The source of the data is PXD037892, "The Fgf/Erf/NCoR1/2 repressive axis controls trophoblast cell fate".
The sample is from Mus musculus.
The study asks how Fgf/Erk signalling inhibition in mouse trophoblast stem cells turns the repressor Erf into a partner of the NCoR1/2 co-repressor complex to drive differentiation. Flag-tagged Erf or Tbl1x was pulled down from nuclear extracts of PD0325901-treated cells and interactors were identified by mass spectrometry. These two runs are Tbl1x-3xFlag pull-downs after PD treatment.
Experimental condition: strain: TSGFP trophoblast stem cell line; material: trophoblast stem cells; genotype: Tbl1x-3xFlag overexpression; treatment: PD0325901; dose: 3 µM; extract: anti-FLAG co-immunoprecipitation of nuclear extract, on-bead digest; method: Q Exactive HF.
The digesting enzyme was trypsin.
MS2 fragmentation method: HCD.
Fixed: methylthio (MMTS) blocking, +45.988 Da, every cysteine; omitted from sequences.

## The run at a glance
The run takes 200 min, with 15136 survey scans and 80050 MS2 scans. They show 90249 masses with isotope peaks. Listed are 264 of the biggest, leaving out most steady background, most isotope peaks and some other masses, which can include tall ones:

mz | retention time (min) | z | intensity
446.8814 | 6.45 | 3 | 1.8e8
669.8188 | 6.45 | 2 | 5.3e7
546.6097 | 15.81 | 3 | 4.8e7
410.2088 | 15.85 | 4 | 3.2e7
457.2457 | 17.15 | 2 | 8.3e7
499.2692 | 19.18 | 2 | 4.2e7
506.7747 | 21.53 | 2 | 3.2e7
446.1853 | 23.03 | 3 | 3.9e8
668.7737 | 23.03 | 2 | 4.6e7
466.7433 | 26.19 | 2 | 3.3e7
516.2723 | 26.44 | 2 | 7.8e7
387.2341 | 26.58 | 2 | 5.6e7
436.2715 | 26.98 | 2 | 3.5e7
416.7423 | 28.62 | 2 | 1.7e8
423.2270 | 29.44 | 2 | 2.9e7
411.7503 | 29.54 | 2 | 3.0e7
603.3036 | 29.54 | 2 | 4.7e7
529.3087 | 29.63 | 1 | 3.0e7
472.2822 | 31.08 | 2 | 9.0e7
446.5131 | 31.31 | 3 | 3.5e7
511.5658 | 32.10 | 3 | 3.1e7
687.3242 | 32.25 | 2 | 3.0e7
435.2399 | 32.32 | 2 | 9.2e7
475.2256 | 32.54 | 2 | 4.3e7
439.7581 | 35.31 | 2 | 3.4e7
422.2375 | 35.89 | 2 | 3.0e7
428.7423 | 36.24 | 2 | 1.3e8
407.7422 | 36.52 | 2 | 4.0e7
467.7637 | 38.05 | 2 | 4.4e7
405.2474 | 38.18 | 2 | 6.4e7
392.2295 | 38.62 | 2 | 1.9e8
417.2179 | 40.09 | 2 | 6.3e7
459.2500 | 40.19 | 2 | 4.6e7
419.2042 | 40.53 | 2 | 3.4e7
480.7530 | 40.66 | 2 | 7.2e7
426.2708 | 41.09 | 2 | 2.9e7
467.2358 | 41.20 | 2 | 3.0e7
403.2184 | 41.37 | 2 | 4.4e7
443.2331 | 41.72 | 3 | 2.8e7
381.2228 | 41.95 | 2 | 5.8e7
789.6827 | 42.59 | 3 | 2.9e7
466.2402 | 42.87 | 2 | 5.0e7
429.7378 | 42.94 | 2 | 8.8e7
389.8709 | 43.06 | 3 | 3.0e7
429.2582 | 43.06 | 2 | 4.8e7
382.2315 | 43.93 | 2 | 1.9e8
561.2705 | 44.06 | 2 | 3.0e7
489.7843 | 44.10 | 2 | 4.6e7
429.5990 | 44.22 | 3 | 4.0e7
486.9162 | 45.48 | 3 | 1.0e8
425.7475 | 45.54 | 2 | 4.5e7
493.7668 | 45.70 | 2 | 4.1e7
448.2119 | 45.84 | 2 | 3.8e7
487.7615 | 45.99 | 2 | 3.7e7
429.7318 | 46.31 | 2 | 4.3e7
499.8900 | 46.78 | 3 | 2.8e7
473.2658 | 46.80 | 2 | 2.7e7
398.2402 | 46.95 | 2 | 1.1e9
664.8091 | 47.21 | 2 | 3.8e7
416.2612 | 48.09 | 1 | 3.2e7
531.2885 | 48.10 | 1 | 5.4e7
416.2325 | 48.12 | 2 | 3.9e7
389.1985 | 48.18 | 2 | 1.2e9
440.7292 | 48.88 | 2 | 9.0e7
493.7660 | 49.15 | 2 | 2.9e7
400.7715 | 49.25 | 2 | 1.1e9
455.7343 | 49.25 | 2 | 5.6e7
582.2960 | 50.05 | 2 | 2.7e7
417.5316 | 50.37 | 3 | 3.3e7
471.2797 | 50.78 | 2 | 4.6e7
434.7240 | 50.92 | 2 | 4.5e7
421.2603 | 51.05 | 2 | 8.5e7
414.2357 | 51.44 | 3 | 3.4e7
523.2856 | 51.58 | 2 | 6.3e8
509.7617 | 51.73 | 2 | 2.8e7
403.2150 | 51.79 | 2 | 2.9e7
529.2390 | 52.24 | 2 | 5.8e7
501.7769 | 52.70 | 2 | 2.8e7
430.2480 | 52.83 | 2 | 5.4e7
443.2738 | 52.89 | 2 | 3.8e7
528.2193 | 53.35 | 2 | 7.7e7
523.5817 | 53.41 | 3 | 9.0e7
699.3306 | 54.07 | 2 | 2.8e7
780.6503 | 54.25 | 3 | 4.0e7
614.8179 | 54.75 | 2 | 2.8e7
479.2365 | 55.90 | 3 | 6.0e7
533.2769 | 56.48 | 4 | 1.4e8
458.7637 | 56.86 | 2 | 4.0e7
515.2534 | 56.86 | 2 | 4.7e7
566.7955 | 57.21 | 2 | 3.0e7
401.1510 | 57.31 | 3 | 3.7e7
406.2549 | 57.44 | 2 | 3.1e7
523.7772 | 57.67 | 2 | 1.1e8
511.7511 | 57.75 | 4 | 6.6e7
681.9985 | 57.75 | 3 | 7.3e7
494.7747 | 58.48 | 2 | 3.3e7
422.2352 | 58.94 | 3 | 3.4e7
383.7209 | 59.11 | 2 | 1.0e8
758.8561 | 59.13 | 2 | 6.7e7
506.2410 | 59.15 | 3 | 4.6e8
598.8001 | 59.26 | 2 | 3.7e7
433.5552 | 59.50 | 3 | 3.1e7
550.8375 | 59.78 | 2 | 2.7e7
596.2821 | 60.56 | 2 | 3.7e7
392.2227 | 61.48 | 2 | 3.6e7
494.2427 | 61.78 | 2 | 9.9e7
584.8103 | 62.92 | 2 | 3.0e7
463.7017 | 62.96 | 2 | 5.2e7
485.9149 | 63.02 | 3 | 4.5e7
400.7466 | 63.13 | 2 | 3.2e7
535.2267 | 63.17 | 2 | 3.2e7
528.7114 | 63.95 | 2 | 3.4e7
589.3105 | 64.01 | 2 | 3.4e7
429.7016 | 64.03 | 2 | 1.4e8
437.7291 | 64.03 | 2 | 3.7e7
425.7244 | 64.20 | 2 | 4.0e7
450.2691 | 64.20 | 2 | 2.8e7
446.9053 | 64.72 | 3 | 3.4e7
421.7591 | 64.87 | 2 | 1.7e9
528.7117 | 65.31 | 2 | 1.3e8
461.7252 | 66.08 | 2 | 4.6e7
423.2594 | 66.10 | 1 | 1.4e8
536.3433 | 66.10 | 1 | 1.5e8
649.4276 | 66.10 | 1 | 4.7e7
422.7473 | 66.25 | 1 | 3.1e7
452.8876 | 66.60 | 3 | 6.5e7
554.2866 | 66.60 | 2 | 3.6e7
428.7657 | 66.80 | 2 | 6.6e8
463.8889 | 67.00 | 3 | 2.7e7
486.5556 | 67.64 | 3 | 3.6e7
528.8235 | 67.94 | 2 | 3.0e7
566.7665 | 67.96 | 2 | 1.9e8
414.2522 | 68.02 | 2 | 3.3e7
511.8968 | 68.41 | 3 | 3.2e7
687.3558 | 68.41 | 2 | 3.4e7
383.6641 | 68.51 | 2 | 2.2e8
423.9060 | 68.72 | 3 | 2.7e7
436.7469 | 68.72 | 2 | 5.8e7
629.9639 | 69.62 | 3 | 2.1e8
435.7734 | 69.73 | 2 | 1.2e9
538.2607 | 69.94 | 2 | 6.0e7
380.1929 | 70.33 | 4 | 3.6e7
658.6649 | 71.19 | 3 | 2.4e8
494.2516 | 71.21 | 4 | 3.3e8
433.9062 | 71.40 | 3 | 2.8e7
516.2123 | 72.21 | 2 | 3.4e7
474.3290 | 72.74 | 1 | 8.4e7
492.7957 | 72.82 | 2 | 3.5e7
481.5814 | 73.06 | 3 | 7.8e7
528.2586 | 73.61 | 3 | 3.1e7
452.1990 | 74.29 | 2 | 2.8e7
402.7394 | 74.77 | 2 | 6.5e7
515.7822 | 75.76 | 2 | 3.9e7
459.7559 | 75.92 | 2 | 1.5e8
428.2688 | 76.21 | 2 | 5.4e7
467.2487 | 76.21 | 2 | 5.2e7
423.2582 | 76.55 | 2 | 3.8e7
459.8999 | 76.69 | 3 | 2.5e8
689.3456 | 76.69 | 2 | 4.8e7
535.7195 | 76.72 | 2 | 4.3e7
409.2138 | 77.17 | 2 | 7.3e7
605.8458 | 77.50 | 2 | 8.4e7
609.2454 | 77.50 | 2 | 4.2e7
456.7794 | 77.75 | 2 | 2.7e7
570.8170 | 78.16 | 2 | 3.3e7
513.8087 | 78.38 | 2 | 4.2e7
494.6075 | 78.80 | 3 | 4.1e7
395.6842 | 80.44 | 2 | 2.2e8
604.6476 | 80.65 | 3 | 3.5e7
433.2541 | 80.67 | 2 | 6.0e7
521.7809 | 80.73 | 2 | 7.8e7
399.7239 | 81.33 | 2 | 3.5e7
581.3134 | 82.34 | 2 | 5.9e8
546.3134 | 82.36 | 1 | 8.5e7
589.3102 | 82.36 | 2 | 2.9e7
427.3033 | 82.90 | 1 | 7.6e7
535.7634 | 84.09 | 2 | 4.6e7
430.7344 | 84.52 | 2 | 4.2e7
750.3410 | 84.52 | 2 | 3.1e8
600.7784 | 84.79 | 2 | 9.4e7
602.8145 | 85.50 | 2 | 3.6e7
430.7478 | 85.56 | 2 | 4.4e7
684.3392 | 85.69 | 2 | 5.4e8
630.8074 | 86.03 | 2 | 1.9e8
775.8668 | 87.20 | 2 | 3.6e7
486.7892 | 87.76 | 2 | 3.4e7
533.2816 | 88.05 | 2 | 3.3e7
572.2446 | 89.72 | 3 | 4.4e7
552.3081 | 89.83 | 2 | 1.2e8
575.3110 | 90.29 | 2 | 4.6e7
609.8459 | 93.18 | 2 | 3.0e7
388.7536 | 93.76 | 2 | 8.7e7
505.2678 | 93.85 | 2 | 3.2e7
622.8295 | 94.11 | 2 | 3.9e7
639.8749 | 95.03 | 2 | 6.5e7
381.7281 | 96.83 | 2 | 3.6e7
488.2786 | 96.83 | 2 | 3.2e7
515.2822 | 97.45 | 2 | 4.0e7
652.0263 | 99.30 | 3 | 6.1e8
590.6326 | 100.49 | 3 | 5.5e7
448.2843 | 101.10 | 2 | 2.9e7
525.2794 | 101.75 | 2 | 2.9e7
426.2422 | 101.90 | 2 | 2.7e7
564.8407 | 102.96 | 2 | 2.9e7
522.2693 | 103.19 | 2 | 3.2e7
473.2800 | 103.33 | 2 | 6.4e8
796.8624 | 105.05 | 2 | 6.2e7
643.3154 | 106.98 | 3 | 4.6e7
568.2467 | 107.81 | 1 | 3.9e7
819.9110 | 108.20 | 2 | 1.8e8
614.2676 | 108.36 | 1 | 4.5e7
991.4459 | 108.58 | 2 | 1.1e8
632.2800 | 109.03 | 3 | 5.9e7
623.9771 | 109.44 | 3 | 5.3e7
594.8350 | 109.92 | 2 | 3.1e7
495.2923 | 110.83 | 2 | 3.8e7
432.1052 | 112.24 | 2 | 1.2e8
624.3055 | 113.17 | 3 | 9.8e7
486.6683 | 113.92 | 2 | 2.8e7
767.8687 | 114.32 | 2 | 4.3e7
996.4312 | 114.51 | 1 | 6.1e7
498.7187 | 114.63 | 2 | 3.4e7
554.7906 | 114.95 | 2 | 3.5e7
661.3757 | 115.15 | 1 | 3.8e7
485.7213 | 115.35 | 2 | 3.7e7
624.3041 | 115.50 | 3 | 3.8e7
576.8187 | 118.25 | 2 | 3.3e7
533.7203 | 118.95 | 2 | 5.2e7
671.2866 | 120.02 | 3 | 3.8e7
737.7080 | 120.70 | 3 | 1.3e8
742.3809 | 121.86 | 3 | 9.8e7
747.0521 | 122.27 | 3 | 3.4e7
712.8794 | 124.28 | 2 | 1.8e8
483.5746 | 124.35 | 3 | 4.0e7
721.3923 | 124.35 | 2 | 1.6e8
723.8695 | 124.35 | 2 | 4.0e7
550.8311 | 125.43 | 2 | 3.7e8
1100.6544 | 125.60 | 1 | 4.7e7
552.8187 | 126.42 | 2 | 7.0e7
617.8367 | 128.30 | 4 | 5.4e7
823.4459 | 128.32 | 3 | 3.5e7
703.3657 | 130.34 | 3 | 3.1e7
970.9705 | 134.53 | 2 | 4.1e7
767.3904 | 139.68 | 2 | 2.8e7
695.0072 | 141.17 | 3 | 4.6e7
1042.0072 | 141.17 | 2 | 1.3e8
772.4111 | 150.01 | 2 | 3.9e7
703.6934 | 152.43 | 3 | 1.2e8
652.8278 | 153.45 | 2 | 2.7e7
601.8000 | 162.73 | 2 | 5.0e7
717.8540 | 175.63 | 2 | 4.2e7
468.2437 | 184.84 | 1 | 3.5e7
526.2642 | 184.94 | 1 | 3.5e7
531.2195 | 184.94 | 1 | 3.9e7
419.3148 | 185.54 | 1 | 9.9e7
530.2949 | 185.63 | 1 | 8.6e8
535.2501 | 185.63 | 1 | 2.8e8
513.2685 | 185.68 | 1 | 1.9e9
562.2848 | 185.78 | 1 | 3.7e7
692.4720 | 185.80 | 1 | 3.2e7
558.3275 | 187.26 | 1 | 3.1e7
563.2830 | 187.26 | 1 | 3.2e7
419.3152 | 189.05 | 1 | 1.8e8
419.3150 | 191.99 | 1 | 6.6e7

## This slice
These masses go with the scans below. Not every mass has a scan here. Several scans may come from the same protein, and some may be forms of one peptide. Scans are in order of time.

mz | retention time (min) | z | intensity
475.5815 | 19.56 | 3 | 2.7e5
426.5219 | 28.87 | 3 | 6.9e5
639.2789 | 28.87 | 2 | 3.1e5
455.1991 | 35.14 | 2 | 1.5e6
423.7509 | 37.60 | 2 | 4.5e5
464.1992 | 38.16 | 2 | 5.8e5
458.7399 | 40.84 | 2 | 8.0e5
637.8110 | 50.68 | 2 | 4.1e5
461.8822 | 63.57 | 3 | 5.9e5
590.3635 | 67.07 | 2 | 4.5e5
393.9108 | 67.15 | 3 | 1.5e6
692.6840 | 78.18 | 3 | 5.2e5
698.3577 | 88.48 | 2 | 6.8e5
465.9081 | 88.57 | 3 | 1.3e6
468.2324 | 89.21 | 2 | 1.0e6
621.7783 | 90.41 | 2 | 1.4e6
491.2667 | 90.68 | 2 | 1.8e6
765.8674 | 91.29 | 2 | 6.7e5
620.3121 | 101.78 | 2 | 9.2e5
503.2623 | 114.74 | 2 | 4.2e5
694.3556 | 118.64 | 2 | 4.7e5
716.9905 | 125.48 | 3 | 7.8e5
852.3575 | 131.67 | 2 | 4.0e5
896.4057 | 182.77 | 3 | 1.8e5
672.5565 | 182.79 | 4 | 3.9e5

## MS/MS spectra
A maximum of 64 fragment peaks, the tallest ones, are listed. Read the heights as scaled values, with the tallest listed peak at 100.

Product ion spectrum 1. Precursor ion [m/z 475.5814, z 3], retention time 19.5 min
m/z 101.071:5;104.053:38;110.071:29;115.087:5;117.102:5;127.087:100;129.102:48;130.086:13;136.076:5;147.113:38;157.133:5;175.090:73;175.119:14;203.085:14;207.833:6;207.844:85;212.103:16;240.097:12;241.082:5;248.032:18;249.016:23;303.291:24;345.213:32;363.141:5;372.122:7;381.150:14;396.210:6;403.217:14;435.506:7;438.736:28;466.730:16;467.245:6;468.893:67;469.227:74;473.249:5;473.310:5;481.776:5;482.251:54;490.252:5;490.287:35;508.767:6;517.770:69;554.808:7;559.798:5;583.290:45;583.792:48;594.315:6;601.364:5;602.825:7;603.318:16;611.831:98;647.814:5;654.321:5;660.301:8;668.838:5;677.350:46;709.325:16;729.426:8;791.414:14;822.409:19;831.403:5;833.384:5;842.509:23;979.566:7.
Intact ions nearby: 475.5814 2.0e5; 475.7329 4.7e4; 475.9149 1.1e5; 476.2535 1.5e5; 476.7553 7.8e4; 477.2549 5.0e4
Best match: AMNEHLQQKPTK, probability 99%
From: Little elongation complex subunit 1 (Ice1, E9Q286)
Labelled peaks:
m/z 147.113: y_1
m/z 345.213: y_3
m/z 473.310: y_4
m/z 601.364: y_5
m/z 729.426: y_6
m/z 842.509: y_7
m/z 979.566: y_8
m/z 490.287: y_8 2+
m/z 554.808: y_9 2+
m/z 611.831: y_10 2+
m/z 677.350: y_11 2+
m/z 203.085: b_2
m/z 129.102: y_1-H2O
m/z 130.086: y_1-NH3
m/z 481.776: y_8-NH3 2+
m/z 602.825: y_10-H2O 2+
m/z 603.318: y_10-NH3 2+
m/z 668.838: y_11-NH3 2+
m/z 175.090: a_2
m/z 363.141: internal-NEH-H2O
m/z 381.150: internal-NEH
m/z 101.071: imm Q
m/z 104.053: imm M
m/z 110.071: imm H

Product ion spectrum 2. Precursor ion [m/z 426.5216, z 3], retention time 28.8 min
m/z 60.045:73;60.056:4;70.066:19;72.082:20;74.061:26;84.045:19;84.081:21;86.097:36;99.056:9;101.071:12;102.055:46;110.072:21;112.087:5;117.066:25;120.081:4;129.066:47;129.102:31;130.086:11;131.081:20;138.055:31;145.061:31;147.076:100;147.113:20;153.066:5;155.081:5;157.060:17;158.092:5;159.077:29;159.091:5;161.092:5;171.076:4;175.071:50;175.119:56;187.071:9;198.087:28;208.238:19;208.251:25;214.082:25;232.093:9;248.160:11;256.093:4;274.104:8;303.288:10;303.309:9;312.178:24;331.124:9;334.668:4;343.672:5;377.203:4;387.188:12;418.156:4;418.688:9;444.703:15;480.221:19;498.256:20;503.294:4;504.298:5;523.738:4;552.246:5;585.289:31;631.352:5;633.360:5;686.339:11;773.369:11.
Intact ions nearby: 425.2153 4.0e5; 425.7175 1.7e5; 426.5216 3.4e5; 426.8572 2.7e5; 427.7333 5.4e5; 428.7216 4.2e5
Best match: SSGSADSTSWHR, probability 99%
From: Little elongation complex subunit 1 (Ice1, E9Q286)
Labelled peaks:
m/z 175.119: y_1
m/z 312.178: y_2
m/z 498.256: y_3
m/z 585.289: y_4
m/z 686.339: y_5
m/z 343.672: y_5 2+
m/z 773.369: y_6
m/z 387.188: y_6 2+
m/z 444.703: y_7 2+
m/z 480.221: y_8 2+
m/z 523.738: y_9 2+
m/z 552.246: y_10 2+
m/z 175.071: b_2
m/z 232.093: b_3
m/z 158.092: y_1-NH3
m/z 334.668: y_5-H2O 2+
m/z 157.060: b_2-H2O
m/z 214.082: b_3-H2O
m/z 60.045: a_1
m/z 147.076: a_2
m/z 117.066: internal-SG-CO
m/z 131.081: internal-SA-CO
m/z 145.061: internal-SG
m/z 159.077: internal-SA
m/z 187.071: internal-AD
m/z 256.093: internal-SAD-H2O
m/z 274.104: internal-SAD
m/z 331.124: internal-GSAD
m/z 74.061: imm T
m/z 110.072: imm H
m/z 112.087: imm R-NH3
m/z 159.091: imm W

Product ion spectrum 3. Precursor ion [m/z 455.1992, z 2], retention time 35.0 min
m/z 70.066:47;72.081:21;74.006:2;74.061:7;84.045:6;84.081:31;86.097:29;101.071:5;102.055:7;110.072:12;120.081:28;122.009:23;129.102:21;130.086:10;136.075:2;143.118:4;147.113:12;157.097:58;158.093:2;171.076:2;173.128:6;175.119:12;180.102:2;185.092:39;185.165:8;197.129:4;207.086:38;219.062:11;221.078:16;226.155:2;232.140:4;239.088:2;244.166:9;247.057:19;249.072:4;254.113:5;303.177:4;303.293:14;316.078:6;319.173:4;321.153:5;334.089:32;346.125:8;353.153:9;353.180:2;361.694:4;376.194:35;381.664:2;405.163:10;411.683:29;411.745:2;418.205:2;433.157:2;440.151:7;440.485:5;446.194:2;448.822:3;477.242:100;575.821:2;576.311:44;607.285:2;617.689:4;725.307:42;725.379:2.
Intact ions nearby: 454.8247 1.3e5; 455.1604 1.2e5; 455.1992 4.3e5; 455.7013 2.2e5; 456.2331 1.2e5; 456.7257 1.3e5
Best match: SPCVTGSGR, probability 99%
From: Little elongation complex subunit 1 (Ice1, E9Q286)
Labelled peaks:
m/z 175.119: y_1
m/z 232.140: y_2
m/z 319.173: y_3
m/z 376.194: y_4
m/z 477.242: y_5
m/z 576.311: y_6
m/z 725.307: y_7
m/z 411.683: y_8 2+
m/z 185.092: b_2
m/z 334.089: b_3
m/z 433.157: b_4
m/z 158.093: y_1-NH3
m/z 316.078: b_3-H2O
m/z 157.097: a_2
m/z 405.163: a_4
m/z 446.194: p-H2O 2+
m/z 219.062: internal-PC-CO
m/z 221.078: internal-CV-CO
m/z 247.057: internal-PC
m/z 249.072: internal-CV
m/z 346.125: internal-PCV
m/z 70.066: imm P
m/z 72.081: imm V
m/z 74.061: imm T

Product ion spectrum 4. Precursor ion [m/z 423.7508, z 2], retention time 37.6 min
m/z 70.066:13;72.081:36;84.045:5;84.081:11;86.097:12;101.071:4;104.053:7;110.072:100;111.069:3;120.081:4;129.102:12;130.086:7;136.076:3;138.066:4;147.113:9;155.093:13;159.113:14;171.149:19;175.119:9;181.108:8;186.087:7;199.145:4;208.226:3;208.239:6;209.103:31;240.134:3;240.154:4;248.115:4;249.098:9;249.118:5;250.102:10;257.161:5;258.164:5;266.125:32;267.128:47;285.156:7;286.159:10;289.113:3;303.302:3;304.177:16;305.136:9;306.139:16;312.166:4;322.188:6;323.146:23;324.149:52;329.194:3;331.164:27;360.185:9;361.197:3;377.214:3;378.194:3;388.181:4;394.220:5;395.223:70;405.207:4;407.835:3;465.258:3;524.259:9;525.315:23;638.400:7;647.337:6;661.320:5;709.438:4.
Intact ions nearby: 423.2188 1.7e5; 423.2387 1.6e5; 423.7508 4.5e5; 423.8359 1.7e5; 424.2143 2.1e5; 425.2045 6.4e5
Best match: HALPVPGR, probability 98%
From: Little elongation complex subunit 1 (Ice1, E9Q286)
Labelled peaks:
m/z 175.119: y_1
m/z 329.194: y_3
m/z 525.315: y_5
m/z 638.400: y_6
m/z 709.438: y_7
m/z 209.103: b_2
m/z 322.188: b_3
m/z 312.166: y_3-NH3
m/z 304.177: b_3-H2O
m/z 181.108: a_2
m/z 70.066: imm P
m/z 72.081: imm V
m/z 86.097: imm L/I
m/z 110.072: imm H

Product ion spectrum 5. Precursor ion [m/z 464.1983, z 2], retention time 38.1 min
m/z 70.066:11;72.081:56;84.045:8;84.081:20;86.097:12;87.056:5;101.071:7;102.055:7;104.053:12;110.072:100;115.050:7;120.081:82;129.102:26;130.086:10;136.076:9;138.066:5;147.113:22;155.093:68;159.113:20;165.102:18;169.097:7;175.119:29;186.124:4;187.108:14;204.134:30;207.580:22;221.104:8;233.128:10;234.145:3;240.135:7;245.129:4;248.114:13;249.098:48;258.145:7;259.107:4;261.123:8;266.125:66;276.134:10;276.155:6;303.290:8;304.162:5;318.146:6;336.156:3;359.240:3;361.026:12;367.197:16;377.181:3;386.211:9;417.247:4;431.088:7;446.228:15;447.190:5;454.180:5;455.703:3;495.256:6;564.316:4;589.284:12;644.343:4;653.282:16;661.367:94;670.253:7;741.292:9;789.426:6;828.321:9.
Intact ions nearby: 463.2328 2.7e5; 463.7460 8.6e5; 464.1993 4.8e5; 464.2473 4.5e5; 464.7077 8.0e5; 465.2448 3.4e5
Best match: VSASECASK, probability 99%
From: Little elongation complex subunit 1 (Ice1, E9Q286)
Labelled peaks:
m/z 147.113: y_1
m/z 234.145: y_2
m/z 454.180: y_4
m/z 670.253: y_6
m/z 741.292: y_7
m/z 828.321: y_8
m/z 187.108: b_2
m/z 258.145: b_3
m/z 129.102: y_1-H2O
m/z 130.086: y_1-NH3
m/z 169.097: b_2-H2O
m/z 240.135: b_3-H2O
m/z 159.113: a_2
m/z 72.081: imm V
m/z 84.045: imm E-H2O
m/z 84.081: imm K-NH3
m/z 102.055: imm E

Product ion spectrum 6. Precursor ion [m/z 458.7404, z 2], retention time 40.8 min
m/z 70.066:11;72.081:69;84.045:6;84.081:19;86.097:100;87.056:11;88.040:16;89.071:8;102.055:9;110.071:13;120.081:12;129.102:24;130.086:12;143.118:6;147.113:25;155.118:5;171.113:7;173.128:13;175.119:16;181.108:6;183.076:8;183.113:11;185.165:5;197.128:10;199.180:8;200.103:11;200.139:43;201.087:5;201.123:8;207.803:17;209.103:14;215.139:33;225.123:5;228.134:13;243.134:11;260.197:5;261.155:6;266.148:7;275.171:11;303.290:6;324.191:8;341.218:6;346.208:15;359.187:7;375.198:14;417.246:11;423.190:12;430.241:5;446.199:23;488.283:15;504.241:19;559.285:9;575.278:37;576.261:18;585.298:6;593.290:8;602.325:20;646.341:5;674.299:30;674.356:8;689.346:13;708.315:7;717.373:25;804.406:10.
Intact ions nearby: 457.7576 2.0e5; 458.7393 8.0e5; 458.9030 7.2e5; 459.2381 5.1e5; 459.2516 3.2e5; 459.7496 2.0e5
Best match: EIVAEAER, probability 80% / NLIADENK, probability 15%
Different peptides fit this precursor.
Labelled peaks, taking the likeliest candidate:
m/z 175.119: y_1
m/z 375.198: y_3
m/z 504.241: y_4
m/z 575.278: y_5
m/z 243.134: b_2
m/z 225.123: b_2-H2O
m/z 324.191: b_3-H2O
m/z 102.055: a_1
m/z 215.139: a_2
m/z 72.081: imm V
m/z 84.045: imm E-H2O
m/z 86.097: imm L/I

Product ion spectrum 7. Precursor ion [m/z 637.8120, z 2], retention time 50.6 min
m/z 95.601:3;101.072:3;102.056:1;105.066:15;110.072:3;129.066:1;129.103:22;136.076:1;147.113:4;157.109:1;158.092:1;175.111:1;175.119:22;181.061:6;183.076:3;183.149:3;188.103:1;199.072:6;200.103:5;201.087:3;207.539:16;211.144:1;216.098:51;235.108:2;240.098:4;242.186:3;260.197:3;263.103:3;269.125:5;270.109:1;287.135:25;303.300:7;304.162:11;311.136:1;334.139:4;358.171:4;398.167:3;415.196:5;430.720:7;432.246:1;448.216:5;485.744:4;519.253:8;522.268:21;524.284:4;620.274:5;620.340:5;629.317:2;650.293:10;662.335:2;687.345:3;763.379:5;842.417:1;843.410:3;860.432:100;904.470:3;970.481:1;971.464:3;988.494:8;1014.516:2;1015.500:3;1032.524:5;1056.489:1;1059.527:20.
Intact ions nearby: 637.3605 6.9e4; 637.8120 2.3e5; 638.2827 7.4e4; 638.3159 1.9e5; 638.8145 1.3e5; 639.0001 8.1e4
Best match: SQAQPIMAGTDR, probability 99%
From: Little elongation complex subunit 1 (Ice1, E9Q286)
Labelled peaks:
m/z 175.119: y_1
m/z 448.216: y_4
m/z 519.253: y_5
m/z 650.293: y_6
m/z 763.379: y_7
m/z 860.432: y_8
m/z 430.720: y_8 2+
m/z 988.494: y_9
m/z 1059.527: y_10
m/z 216.098: b_2
m/z 287.135: b_3
m/z 415.196: b_4
m/z 157.109: y_1-H2O
m/z 158.092: y_1-NH3
m/z 842.417: y_8-H2O
m/z 843.410: y_8-NH3
m/z 970.481: y_9-H2O
m/z 971.464: y_9-NH3
m/z 485.744: y_9-H2O 2+
m/z 199.072: b_2-NH3
m/z 269.125: b_3-H2O
m/z 270.109: b_3-NH3
m/z 398.167: b_4-NH3
m/z 188.103: a_2
m/z 129.066: internal-AG
m/z 183.149: internal-PI-CO
m/z 200.103: internal-QA
m/z 211.144: internal-PI
m/z 101.072: imm Q

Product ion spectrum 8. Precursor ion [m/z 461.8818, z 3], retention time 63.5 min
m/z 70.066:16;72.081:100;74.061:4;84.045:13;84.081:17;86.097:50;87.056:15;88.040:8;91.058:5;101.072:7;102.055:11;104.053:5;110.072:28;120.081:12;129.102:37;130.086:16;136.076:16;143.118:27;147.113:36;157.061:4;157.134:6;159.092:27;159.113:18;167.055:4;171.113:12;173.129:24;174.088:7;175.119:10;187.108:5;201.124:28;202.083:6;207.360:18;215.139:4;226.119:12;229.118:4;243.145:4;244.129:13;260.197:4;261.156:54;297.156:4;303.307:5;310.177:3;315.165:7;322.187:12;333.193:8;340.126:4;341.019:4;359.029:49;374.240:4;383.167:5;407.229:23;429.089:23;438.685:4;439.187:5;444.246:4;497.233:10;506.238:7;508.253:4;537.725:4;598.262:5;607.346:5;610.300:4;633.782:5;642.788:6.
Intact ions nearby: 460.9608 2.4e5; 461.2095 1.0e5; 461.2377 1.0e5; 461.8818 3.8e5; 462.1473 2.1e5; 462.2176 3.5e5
Best match: VASDHTYYNWK, probability 99%
From: Little elongation complex subunit 1 (Ice1, E9Q286)
Labelled peaks:
m/z 147.113: y_1
m/z 74.061: y_1 2+
m/z 333.193: y_2
m/z 610.300: y_4
m/z 506.238: y_7 2+
m/z 642.788: y_10 2+
m/z 171.113: b_2
m/z 129.102: y_1-H2O
m/z 130.086: y_1-NH3
m/z 497.233: y_7-H2O 2+
m/z 598.262: y_9-H2O 2+
m/z 633.782: y_10-H2O 2+
m/z 143.118: a_2
m/z 340.126: internal-SDH
m/z 72.081: imm V
m/z 84.081: imm K-NH3
m/z 87.056: imm N
m/z 88.040: imm D
m/z 110.072: imm H
m/z 136.076: imm Y
m/z 159.092: imm W

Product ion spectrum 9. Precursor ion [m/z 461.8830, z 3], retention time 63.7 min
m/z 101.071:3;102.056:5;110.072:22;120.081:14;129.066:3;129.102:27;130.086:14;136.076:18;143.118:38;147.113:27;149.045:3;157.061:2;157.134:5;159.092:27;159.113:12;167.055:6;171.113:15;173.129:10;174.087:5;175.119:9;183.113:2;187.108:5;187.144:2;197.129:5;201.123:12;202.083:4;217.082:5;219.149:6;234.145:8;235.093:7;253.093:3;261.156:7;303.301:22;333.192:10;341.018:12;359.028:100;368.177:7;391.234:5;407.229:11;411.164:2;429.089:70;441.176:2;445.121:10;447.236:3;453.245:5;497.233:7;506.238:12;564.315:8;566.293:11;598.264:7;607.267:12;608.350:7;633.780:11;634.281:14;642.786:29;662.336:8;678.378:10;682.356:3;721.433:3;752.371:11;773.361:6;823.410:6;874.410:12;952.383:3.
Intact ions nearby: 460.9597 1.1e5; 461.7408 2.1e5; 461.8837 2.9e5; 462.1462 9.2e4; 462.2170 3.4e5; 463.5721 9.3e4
Same precursor as scan 8 and at about the same time. The peaks in common include scan 8's b_2, y_1, y_2, y_7 2+ and y_10 2+.
Best match: VASDHTYYNWK, probability 99%
From: Little elongation complex subunit 1 (Ice1, E9Q286)
Labelled peaks:
m/z 147.113: y_1
m/z 333.192: y_2
m/z 447.236: y_3
m/z 773.361: y_5
m/z 874.410: y_6
m/z 506.238: y_7 2+
m/z 607.267: y_9 2+
m/z 642.786: y_10 2+
m/z 171.113: b_2
m/z 129.102: y_1-H2O
m/z 130.086: y_1-NH3
m/z 497.233: y_7-H2O 2+
m/z 598.264: y_9-H2O 2+
m/z 633.780: y_10-H2O 2+
m/z 143.118: a_2
m/z 411.164: internal-ASDH
m/z 441.176: internal-YYN
m/z 110.072: imm H
m/z 136.076: imm Y
m/z 159.092: imm W
m/z 634.281: y_10-H2O 2+ isotope

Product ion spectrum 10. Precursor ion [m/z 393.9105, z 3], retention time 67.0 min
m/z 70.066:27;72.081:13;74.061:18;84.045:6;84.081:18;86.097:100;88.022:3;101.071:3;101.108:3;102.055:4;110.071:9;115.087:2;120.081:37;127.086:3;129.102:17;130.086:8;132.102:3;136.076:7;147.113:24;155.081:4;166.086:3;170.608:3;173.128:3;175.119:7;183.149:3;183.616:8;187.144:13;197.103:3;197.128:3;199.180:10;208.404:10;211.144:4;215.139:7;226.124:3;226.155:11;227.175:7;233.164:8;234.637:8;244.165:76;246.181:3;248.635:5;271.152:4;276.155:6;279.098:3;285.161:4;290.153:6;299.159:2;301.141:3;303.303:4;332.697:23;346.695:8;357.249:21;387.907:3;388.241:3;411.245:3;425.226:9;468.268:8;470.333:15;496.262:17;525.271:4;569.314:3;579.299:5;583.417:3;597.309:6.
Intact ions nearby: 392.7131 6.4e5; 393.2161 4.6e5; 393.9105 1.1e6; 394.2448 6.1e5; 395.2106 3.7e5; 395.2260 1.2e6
Best match: GRGPGATLILPK, probability 99%
From: Little elongation complex subunit 1 (Ice1, E9Q286)
Labelled peaks:
m/z 147.113: y_1
m/z 74.061: y_1 2+
m/z 244.165: y_2
m/z 357.249: y_3
m/z 470.333: y_4
m/z 583.417: y_5
m/z 271.152: b_3
m/z 425.226: b_5
m/z 496.262: b_6
m/z 248.635: b_6 2+
m/z 597.309: b_7
m/z 299.159: b_7 2+
m/z 129.102: y_1-H2O
m/z 130.086: y_1-NH3
m/z 226.155: y_2-H2O
m/z 197.103: b_2-NH3
m/z 579.299: b_7-H2O
m/z 290.153: b_7-H2O 2+
m/z 346.695: b_8-H2O 2+
m/z 468.268: a_6
m/z 569.314: a_7
m/z 387.907: p-H2O 3+
m/z 127.086: internal-GP-CO
m/z 155.081: internal-GP
m/z 183.149: internal-LP-CO
m/z 187.144: internal-TL-CO
m/z 197.128: internal-TL-H2O
m/z 199.180: internal-LI-CO
m/z 211.144: internal-LP
m/z 215.139: internal-TL
m/z 227.175: internal-LI
m/z 70.066: imm P
m/z 84.081: imm K-NH3
m/z 86.097: imm L/I
m/z 101.108: imm K
m/z 388.241: p-H2O 3+ isotope

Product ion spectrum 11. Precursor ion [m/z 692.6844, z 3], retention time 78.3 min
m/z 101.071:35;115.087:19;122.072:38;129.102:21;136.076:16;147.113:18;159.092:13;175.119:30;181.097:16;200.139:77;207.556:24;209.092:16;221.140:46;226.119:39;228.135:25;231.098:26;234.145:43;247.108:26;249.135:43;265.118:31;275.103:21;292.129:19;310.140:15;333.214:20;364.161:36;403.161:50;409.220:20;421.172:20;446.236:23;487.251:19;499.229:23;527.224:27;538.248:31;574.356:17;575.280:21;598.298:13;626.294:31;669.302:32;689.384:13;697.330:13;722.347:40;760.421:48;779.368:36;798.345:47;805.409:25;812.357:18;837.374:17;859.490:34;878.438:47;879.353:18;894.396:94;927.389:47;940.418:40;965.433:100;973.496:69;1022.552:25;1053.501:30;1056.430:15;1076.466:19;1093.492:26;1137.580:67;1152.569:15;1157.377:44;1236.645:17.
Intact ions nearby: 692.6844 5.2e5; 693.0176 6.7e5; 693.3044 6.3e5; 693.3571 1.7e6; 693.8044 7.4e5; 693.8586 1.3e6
Best match: GEVHLNEVPQPASGEGTNIK, probability 90%
From: Little elongation complex subunit 1 (Ice1, E9Q286)
Labelled peaks:
m/z 147.113: y_1
m/z 805.409: y_8
m/z 973.496: y_10
m/z 487.251: y_10 2+
m/z 779.368: b_7
m/z 878.438: b_8
m/z 129.102: y_1-H2O
m/z 101.071: imm Q
Probably co-isolated: EYQAGDFEAAER (2+, m/z 693.30): y_1 175.119, b_3 421.172, y_4 446.236, y_5 575.280, y_6 722.347, y_7 837.374, y_8 894.396, y_9 965.433, y_10 1093.492

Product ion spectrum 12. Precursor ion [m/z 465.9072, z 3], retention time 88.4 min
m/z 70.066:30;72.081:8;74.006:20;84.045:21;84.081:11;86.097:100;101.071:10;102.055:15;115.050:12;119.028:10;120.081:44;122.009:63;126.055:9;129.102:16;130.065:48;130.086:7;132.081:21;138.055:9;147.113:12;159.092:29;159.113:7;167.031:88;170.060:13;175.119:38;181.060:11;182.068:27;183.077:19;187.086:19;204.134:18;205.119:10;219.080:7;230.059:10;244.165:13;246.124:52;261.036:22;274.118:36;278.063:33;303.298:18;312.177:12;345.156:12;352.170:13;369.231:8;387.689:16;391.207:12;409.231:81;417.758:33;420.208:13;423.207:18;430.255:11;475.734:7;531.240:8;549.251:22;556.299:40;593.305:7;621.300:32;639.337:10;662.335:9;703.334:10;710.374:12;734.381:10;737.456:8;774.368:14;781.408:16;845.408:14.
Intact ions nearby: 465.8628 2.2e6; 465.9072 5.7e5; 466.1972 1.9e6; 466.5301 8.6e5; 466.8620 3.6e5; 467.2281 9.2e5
Best match: RTFSELIESEGK, probability 99%
From: Little elongation complex subunit 1 (Ice1, E9Q286)
Labelled peaks:
m/z 147.113: y_1
m/z 204.134: y_2
m/z 420.208: y_4
m/z 549.251: y_5
m/z 662.335: y_6
m/z 621.300: b_5
m/z 734.381: b_6
m/z 129.102: y_1-H2O
m/z 130.086: y_1-NH3
m/z 531.240: y_5-H2O
m/z 593.305: a_5
m/z 84.045: imm E-H2O
m/z 84.081: imm K-NH3
m/z 86.097: imm L/I
m/z 102.055: imm E
m/z 120.081: imm F
Probably co-isolated: CQSWAAM[Oxidation]FPHR (3+, m/z 465.86): y_1 175.119, b_2 278.063, y_2 312.177, y_3 409.231, y_4 556.299, y_5 703.334, y_6 774.368, y_7 845.408

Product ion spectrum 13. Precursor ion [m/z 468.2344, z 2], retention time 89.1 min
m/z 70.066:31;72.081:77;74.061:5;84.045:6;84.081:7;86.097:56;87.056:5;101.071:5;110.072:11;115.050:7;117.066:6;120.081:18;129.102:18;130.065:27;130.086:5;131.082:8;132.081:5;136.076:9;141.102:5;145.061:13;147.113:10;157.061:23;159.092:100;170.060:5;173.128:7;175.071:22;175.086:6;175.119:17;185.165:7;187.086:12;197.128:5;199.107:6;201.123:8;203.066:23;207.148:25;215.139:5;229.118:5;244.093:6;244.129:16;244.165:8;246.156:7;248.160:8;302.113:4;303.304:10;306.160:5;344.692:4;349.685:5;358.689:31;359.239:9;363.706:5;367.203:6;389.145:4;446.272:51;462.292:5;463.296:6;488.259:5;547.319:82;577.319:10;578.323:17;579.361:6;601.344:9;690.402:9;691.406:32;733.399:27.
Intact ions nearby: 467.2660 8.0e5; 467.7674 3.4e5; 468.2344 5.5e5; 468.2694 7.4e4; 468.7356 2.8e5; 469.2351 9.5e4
Best match: SDWTSLAR, probability 99%
From: Little elongation complex subunit 1 (Ice1, E9Q286)
Labelled peaks:
m/z 175.119: y_1
m/z 246.156: y_2
m/z 359.239: y_3
m/z 446.272: y_4
m/z 547.319: y_5
m/z 733.399: y_6
m/z 367.203: y_6 2+
m/z 203.066: b_2
m/z 389.145: b_3
m/z 358.689: y_6-NH3 2+
m/z 175.071: a_2
m/z 173.128: internal-SL-CO
m/z 201.123: internal-SL
m/z 302.113: internal-DW
m/z 74.061: imm T
m/z 86.097: imm L/I
m/z 159.092: imm W
Probably co-isolated: SGVLDTLTK (2+, m/z 467.27): b_2 145.061, y_1 147.113, b_3 244.129, y_2 248.160, y_4 462.292, y_5 577.319, y_6 690.402

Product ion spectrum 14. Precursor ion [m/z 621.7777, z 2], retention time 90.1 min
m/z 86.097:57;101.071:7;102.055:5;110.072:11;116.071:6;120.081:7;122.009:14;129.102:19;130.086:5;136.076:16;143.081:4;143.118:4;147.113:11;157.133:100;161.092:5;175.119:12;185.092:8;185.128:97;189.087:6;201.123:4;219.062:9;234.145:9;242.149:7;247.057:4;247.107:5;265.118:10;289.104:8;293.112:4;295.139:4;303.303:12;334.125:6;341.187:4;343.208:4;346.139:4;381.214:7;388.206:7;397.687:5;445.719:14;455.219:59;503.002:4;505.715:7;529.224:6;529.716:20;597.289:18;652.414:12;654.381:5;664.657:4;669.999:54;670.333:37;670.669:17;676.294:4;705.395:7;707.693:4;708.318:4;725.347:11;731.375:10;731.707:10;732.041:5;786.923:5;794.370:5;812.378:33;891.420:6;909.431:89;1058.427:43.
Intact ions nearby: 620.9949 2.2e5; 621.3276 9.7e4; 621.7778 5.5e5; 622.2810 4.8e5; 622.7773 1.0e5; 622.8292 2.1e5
Best match: ALCPSQSEFSK, probability 99%
From: Little elongation complex subunit 1 (Ice1, E9Q286)
Labelled peaks:
m/z 147.113: y_1
m/z 234.145: y_2
m/z 381.214: y_3
m/z 597.289: y_5
m/z 725.347: y_6
m/z 812.378: y_7
m/z 909.431: y_8
m/z 455.219: y_8 2+
m/z 1058.427: y_9
m/z 529.716: y_9 2+
m/z 185.128: b_2
m/z 334.125: b_3
m/z 129.102: y_1-H2O
m/z 130.086: y_1-NH3
m/z 708.318: y_6-NH3
m/z 794.370: y_7-H2O
m/z 397.687: y_7-H2O 2+
m/z 891.420: y_8-H2O
m/z 157.133: a_2
m/z 185.092: internal-PS
m/z 219.062: internal-CP-CO
m/z 247.057: internal-CP
m/z 529.224: internal-PSQSE
m/z 676.294: internal-PSQSEF
m/z 86.097: imm L/I
m/z 101.071: imm Q
m/z 102.055: imm E
m/z 120.081: imm F

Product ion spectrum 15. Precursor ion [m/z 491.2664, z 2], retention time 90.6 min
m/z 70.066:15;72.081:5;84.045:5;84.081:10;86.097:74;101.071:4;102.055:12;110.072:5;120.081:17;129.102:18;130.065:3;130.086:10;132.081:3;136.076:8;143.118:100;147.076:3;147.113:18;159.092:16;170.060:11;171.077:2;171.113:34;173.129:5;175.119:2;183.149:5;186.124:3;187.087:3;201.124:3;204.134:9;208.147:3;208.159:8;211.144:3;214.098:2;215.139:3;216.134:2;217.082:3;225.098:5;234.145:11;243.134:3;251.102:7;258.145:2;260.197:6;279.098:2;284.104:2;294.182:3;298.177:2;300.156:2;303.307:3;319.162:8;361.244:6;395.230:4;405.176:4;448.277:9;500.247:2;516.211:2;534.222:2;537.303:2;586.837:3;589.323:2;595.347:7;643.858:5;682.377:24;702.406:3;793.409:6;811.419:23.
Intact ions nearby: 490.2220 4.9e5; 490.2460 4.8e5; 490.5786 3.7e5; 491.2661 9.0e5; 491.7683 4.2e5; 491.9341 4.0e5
Best match: GLESFSTLK, probability 99%
From: Little elongation complex subunit 1 (Ice1, E9Q286)
Labelled peaks:
m/z 147.113: y_1
m/z 260.197: y_2
m/z 361.244: y_3
m/z 448.277: y_4
m/z 595.347: y_5
m/z 298.177: y_5 2+
m/z 682.377: y_6
m/z 811.419: y_7
m/z 171.113: b_2
m/z 300.156: b_3
m/z 129.102: y_1-H2O
m/z 130.086: y_1-NH3
m/z 793.409: y_7-H2O
m/z 143.118: a_2
m/z 215.139: internal-TL
m/z 217.082: internal-ES
m/z 243.134: internal-LE
m/z 84.045: imm E-H2O
m/z 84.081: imm K-NH3
m/z 86.097: imm L/I
m/z 102.055: imm E
m/z 120.081: imm F

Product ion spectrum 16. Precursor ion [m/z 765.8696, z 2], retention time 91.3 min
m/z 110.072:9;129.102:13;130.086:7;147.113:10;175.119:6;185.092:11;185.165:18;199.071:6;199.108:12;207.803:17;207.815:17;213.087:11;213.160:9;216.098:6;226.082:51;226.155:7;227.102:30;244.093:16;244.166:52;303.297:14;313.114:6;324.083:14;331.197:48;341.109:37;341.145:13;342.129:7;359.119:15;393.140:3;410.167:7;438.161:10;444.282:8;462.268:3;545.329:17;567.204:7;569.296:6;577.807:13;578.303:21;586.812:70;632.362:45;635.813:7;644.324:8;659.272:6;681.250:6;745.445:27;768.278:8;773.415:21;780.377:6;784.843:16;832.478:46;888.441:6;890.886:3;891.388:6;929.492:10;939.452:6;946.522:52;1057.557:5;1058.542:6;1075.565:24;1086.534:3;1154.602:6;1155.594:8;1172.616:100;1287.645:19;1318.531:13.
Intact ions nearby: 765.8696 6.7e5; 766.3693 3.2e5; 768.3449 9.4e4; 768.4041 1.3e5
Best match: ENDPENSLSTLSPK, probability 99%
From: Little elongation complex subunit 1 (Ice1, E9Q286)
Labelled peaks:
m/z 147.113: y_1
m/z 244.166: y_2
m/z 331.197: y_3
m/z 444.282: y_4
m/z 545.329: y_5
m/z 632.362: y_6
m/z 745.445: y_7
m/z 832.478: y_8
m/z 946.522: y_9
m/z 1075.565: y_10
m/z 1172.616: y_11
m/z 586.812: y_11 2+
m/z 1287.645: y_12
m/z 644.324: y_12 2+
m/z 244.093: b_2
m/z 359.119: b_3
m/z 129.102: y_1-H2O
m/z 130.086: y_1-NH3
m/z 226.155: y_2-H2O
m/z 929.492: y_9-NH3
m/z 1057.557: y_10-H2O
m/z 1058.542: y_10-NH3
m/z 1154.602: y_11-H2O
m/z 1155.594: y_11-NH3
m/z 577.807: y_11-H2O 2+
m/z 578.303: y_11-NH3 2+
m/z 635.813: y_12-NH3 2+
m/z 226.082: b_2-H2O
m/z 341.109: b_3-H2O
m/z 438.161: b_4-H2O
m/z 567.204: b_5-H2O
m/z 681.250: b_6-H2O
m/z 768.278: b_7-H2O
m/z 216.098: a_2
m/z 185.092: internal-SP
m/z 199.108: internal-PE-CO
m/z 213.087: internal-DP
m/z 227.102: internal-PE
m/z 341.145: internal-PEN
m/z 342.129: internal-DPE

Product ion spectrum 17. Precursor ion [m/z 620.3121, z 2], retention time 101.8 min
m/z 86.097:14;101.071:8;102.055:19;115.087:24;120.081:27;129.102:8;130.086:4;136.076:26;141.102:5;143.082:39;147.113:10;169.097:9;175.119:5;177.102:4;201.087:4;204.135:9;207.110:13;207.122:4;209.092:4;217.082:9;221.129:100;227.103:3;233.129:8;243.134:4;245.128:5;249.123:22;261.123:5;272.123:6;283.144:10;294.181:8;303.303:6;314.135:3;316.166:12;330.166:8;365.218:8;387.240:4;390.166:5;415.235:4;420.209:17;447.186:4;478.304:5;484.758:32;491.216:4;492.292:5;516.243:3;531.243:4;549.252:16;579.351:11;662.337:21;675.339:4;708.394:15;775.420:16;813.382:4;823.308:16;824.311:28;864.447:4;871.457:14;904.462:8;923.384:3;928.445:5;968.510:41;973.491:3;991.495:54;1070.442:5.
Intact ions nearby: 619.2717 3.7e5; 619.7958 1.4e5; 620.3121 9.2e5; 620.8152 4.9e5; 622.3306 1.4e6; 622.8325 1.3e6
Compared with scan 12, this peptide measures about 156.09 Da lighter. Shared peaks include scan 12's y_1, y_2, y_4, y_5 and y_6.
Best match: TFSELIESEGK, probability 90%
From: Little elongation complex subunit 1 (Ice1, E9Q286)
Labelled peaks:
m/z 147.113: y_1
m/z 204.135: y_2
m/z 420.209: y_4
m/z 549.252: y_5
m/z 662.337: y_6
m/z 775.420: y_7
m/z 904.462: y_8
m/z 991.495: y_9
m/z 249.123: b_2
m/z 129.102: y_1-H2O
m/z 130.086: y_1-NH3
m/z 531.243: y_5-H2O
m/z 973.491: y_9-H2O
m/z 447.186: b_4-H2O
m/z 221.129: a_2
m/z 217.082: internal-SE
m/z 243.134: internal-EL
m/z 330.166: internal-SEL
m/z 86.097: imm L/I
m/z 102.055: imm E
m/z 120.081: imm F

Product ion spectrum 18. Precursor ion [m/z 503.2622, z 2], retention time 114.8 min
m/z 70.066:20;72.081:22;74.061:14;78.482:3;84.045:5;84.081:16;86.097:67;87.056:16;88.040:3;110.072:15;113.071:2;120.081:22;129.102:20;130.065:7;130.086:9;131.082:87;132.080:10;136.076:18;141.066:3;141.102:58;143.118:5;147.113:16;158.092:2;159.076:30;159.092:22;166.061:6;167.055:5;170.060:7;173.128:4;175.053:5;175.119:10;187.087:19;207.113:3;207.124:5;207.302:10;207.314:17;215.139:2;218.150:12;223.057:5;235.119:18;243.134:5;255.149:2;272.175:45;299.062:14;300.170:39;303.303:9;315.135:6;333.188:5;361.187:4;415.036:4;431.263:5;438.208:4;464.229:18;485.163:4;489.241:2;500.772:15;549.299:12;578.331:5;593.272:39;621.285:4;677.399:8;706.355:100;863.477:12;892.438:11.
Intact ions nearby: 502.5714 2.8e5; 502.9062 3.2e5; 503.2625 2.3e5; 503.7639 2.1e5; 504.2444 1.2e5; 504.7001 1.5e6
Best match: LWLEMASR, probability 99%
From: Little elongation complex subunit 1 (Ice1, E9Q286)
Labelled peaks:
m/z 175.119: y_1
m/z 333.188: y_3
m/z 464.229: y_4
m/z 593.272: y_5
m/z 706.355: y_6
m/z 892.438: y_7
m/z 300.170: b_2
m/z 158.092: y_1-NH3
m/z 438.208: y_7-NH3 2+
m/z 272.175: a_2
m/z 84.045: imm E-H2O
m/z 86.097: imm L/I
m/z 159.092: imm W

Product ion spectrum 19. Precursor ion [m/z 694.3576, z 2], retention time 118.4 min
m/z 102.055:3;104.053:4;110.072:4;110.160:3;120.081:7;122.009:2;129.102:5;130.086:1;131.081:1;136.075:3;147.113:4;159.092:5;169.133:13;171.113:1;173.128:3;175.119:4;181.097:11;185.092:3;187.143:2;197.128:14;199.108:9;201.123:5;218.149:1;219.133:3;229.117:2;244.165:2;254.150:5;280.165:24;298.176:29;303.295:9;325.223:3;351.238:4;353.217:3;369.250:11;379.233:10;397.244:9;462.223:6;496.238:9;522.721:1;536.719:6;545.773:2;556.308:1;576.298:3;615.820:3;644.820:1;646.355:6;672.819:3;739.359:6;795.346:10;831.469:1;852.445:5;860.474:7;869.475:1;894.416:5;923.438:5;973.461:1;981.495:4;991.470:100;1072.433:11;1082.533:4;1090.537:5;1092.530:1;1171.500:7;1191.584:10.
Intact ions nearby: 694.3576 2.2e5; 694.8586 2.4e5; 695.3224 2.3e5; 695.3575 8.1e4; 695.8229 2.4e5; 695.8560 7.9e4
Best match: VPTVPVCPSSLSR, probability 99%
From: Little elongation complex subunit 1 (Ice1, E9Q286)
Labelled peaks:
m/z 175.119: y_1
m/z 646.355: y_6
m/z 795.346: y_7
m/z 894.416: y_8
m/z 991.470: y_9
m/z 496.238: y_9 2+
m/z 1090.537: y_10
m/z 545.773: y_10 2+
m/z 1191.584: y_11
m/z 644.820: y_12 2+
m/z 197.128: b_2
m/z 298.176: b_3
m/z 397.244: b_4
m/z 973.461: y_9-H2O
m/z 280.165: b_3-H2O
m/z 379.233: b_4-H2O
m/z 169.133: a_2
m/z 369.250: a_4
m/z 171.113: internal-PT-CO
m/z 173.128: internal-TV-CO
m/z 181.097: internal-PT-H2O
m/z 185.092: internal-PS
m/z 199.108: internal-PT
m/z 201.123: internal-TV

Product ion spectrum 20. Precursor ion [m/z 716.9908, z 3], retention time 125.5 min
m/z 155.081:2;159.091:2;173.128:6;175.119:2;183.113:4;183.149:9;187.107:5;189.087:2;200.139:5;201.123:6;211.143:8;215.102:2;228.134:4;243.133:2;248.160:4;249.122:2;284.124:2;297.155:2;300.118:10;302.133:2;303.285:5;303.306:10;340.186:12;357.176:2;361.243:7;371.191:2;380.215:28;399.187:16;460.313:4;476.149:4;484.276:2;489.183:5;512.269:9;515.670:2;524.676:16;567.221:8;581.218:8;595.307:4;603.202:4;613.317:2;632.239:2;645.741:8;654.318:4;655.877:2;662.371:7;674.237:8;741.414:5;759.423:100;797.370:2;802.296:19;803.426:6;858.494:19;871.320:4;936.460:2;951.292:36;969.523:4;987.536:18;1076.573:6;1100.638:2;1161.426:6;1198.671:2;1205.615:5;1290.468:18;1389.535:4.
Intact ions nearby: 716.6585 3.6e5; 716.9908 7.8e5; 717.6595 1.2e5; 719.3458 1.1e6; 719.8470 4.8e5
Best match: TSCQHAQCPLEVPSDVLTK via the M+1 peak, probability 99%
From: Little elongation complex subunit 1 (Ice1, E9Q286)
Labelled peaks:
m/z 248.160: y_2
m/z 361.243: y_3
m/z 460.313: y_4
m/z 662.371: y_6
m/z 759.423: y_7
m/z 380.215: y_7 2+
m/z 858.494: y_8
m/z 987.536: y_9
m/z 189.087: b_2
m/z 603.202: b_5
m/z 674.237: b_6
m/z 802.296: b_7
m/z 951.292: b_8
m/z 476.149: b_8 2+
m/z 524.676: b_9 2+
m/z 1161.426: b_10
m/z 581.218: b_10 2+
m/z 1290.468: b_11
m/z 645.741: b_11 2+
m/z 1389.535: b_12
m/z 741.414: y_7-H2O
m/z 969.523: y_9-H2O
m/z 515.670: b_9-H2O 2+
m/z 183.149: internal-PL-CO
m/z 187.107: internal-DV-CO
m/z 211.143: internal-PL
m/z 215.102: internal-DV
m/z 243.133: internal-LE
m/z 284.124: internal-SDV-H2O
m/z 300.118: internal-PSD
m/z 302.133: internal-SDV
m/z 340.186: internal-PLE
m/z 399.187: internal-VPSD
m/z 489.183: internal-CPLE
m/z 512.269: internal-PSDVL
m/z 613.317: internal-PSDVLT

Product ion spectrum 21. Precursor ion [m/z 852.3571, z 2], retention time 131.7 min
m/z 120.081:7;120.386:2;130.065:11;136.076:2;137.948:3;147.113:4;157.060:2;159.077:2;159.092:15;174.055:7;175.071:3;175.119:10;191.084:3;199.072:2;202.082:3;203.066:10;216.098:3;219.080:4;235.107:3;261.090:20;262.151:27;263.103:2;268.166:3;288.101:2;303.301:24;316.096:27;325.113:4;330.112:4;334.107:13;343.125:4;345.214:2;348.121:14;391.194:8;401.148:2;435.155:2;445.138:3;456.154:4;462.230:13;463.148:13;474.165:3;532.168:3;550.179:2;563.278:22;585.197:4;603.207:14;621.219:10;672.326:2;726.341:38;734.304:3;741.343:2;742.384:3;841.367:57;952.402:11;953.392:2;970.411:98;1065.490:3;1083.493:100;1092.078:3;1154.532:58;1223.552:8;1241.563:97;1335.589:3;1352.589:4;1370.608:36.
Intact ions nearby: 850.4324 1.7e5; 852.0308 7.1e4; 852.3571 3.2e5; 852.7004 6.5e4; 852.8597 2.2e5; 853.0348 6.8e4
Best match: DSMESALEDYTAESR, probability 99%
From: Little elongation complex subunit 1 (Ice1, E9Q286)
Labelled peaks:
m/z 175.119: y_1
m/z 262.151: y_2
m/z 391.194: y_3
m/z 462.230: y_4
m/z 563.278: y_5
m/z 726.341: y_6
m/z 841.367: y_7
m/z 970.411: y_8
m/z 1083.493: y_9
m/z 1154.532: y_10
m/z 1241.563: y_11
m/z 1370.608: y_12
m/z 203.066: b_2
m/z 334.107: b_3
m/z 463.148: b_4
m/z 550.179: b_5
m/z 621.219: b_6
m/z 734.304: b_7
m/z 952.402: y_8-H2O
m/z 953.392: y_8-NH3
m/z 1065.490: y_9-H2O
m/z 1223.552: y_11-H2O
m/z 1352.589: y_12-H2O
m/z 316.096: b_3-H2O
m/z 445.138: b_4-H2O
m/z 532.168: b_5-H2O
m/z 603.207: b_6-H2O
m/z 175.071: a_2
m/z 435.155: a_4
m/z 159.077: internal-SA
m/z 191.084: internal-SM-CO
m/z 219.080: internal-SM
m/z 261.090: internal-ME
m/z 330.112: internal-SME-H2O
m/z 348.121: internal-SME
m/z 136.076: imm Y

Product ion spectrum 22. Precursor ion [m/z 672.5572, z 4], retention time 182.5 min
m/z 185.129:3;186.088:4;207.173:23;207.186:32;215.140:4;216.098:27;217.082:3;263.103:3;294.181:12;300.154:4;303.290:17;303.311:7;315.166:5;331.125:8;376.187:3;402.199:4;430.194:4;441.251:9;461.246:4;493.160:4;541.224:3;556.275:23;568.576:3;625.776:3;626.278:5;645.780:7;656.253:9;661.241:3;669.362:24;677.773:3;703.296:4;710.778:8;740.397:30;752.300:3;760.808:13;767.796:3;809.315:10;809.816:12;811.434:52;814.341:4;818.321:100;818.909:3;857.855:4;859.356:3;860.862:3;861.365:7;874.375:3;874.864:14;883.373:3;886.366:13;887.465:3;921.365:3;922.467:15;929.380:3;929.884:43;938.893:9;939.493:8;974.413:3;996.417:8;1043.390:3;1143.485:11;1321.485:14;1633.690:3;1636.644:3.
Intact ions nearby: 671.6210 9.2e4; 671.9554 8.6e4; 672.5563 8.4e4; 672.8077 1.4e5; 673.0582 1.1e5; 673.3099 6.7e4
Best match: TNVYDHEHFFDDDLQAAIDFFK, probability 99%
From: Little elongation complex subunit 1 (Ice1, E9Q286)
Labelled peaks:
m/z 294.181: y_2
m/z 441.251: y_3
m/z 556.275: y_4
m/z 669.362: y_5
m/z 740.397: y_6
m/z 811.434: y_7
m/z 939.493: y_8
m/z 216.098: b_2
m/z 315.166: b_3
m/z 859.356: b_7
m/z 996.417: b_8
m/z 1143.485: b_9
m/z 645.780: b_10 2+
m/z 703.296: b_11 2+
m/z 760.808: b_12 2+
m/z 818.321: b_13 2+
m/z 874.864: b_14 2+
m/z 938.893: b_15 2+
m/z 974.413: b_16 2+
m/z 922.467: y_8-NH3
m/z 461.246: y_8-H2O 2+
m/z 752.300: b_12-NH3 2+
m/z 809.315: b_13-H2O 2+
m/z 929.884: b_15-H2O 2+
m/z 185.129: internal-AI
m/z 263.103: internal-FD
m/z 300.154: internal-AID
m/z 376.187: internal-IDF
m/z 493.160: internal-FDDD
m/z 809.816: b_13-H2O 2+ isotope

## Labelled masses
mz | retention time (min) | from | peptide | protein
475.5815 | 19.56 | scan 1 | AMNEHLQQKPTK | Ice1
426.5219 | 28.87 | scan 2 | SSGSADSTSWHR | Ice1
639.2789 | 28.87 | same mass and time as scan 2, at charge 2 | SSGSADSTSWHR | Ice1
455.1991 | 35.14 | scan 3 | SPCVTGSGR | Ice1
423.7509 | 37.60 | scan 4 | HALPVPGR | Ice1
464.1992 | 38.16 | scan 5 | VSASECASK | Ice1
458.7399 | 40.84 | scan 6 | EIVAEAER (uncertain) | -
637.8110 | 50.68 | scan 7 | SQAQPIMAGTDR | Ice1
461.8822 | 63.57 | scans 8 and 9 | VASDHTYYNWK | Ice1
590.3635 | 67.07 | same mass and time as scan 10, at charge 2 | GRGPGATLILPK | Ice1
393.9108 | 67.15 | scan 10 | GRGPGATLILPK | Ice1
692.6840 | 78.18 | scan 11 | GEVHLNEVPQPASGEGTNIK | Ice1
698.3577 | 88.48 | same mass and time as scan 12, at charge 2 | RTFSELIESEGK | Ice1
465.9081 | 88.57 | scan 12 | RTFSELIESEGK | Ice1
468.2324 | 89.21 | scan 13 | SDWTSLAR | Ice1
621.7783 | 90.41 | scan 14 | ALCPSQSEFSK | Ice1
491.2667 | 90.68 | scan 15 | GLESFSTLK | Ice1
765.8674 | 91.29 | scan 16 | ENDPENSLSTLSPK | Ice1
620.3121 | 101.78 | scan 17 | TFSELIESEGK | Ice1
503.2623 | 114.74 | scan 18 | LWLEMASR | Ice1
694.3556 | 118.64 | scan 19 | VPTVPVCPSSLSR | Ice1
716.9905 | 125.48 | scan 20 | TSCQHAQCPLEVPSDVLTK via the M+1 peak | Ice1
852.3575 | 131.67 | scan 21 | DSMESALEDYTAESR | Ice1
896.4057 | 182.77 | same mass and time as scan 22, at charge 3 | TNVYDHEHFFDDDLQAAIDFFK | Ice1
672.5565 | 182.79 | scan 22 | TNVYDHEHFFDDDLQAAIDFFK | Ice1

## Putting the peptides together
- Scans 1, 2, 3, 4, 5, 7, 8, 9, 10, 11, 12, 13, 14, 15, 16, 17, 18, 19, 20, 21 and 22: 20 peptides of Little elongation complex subunit 1 (Ice1, E9Q286). These scans cover residues 316-337, 383-397, 498-505, 528-539, 545-555, 566-574, 665-678, 693-701, 725-744, 753-764, 940-951, 1025-1037, 1161-1169, 1218-1236, 1500-1510, 1541-1560, 1564-1575 and 1688-1695 of its 2241 residues.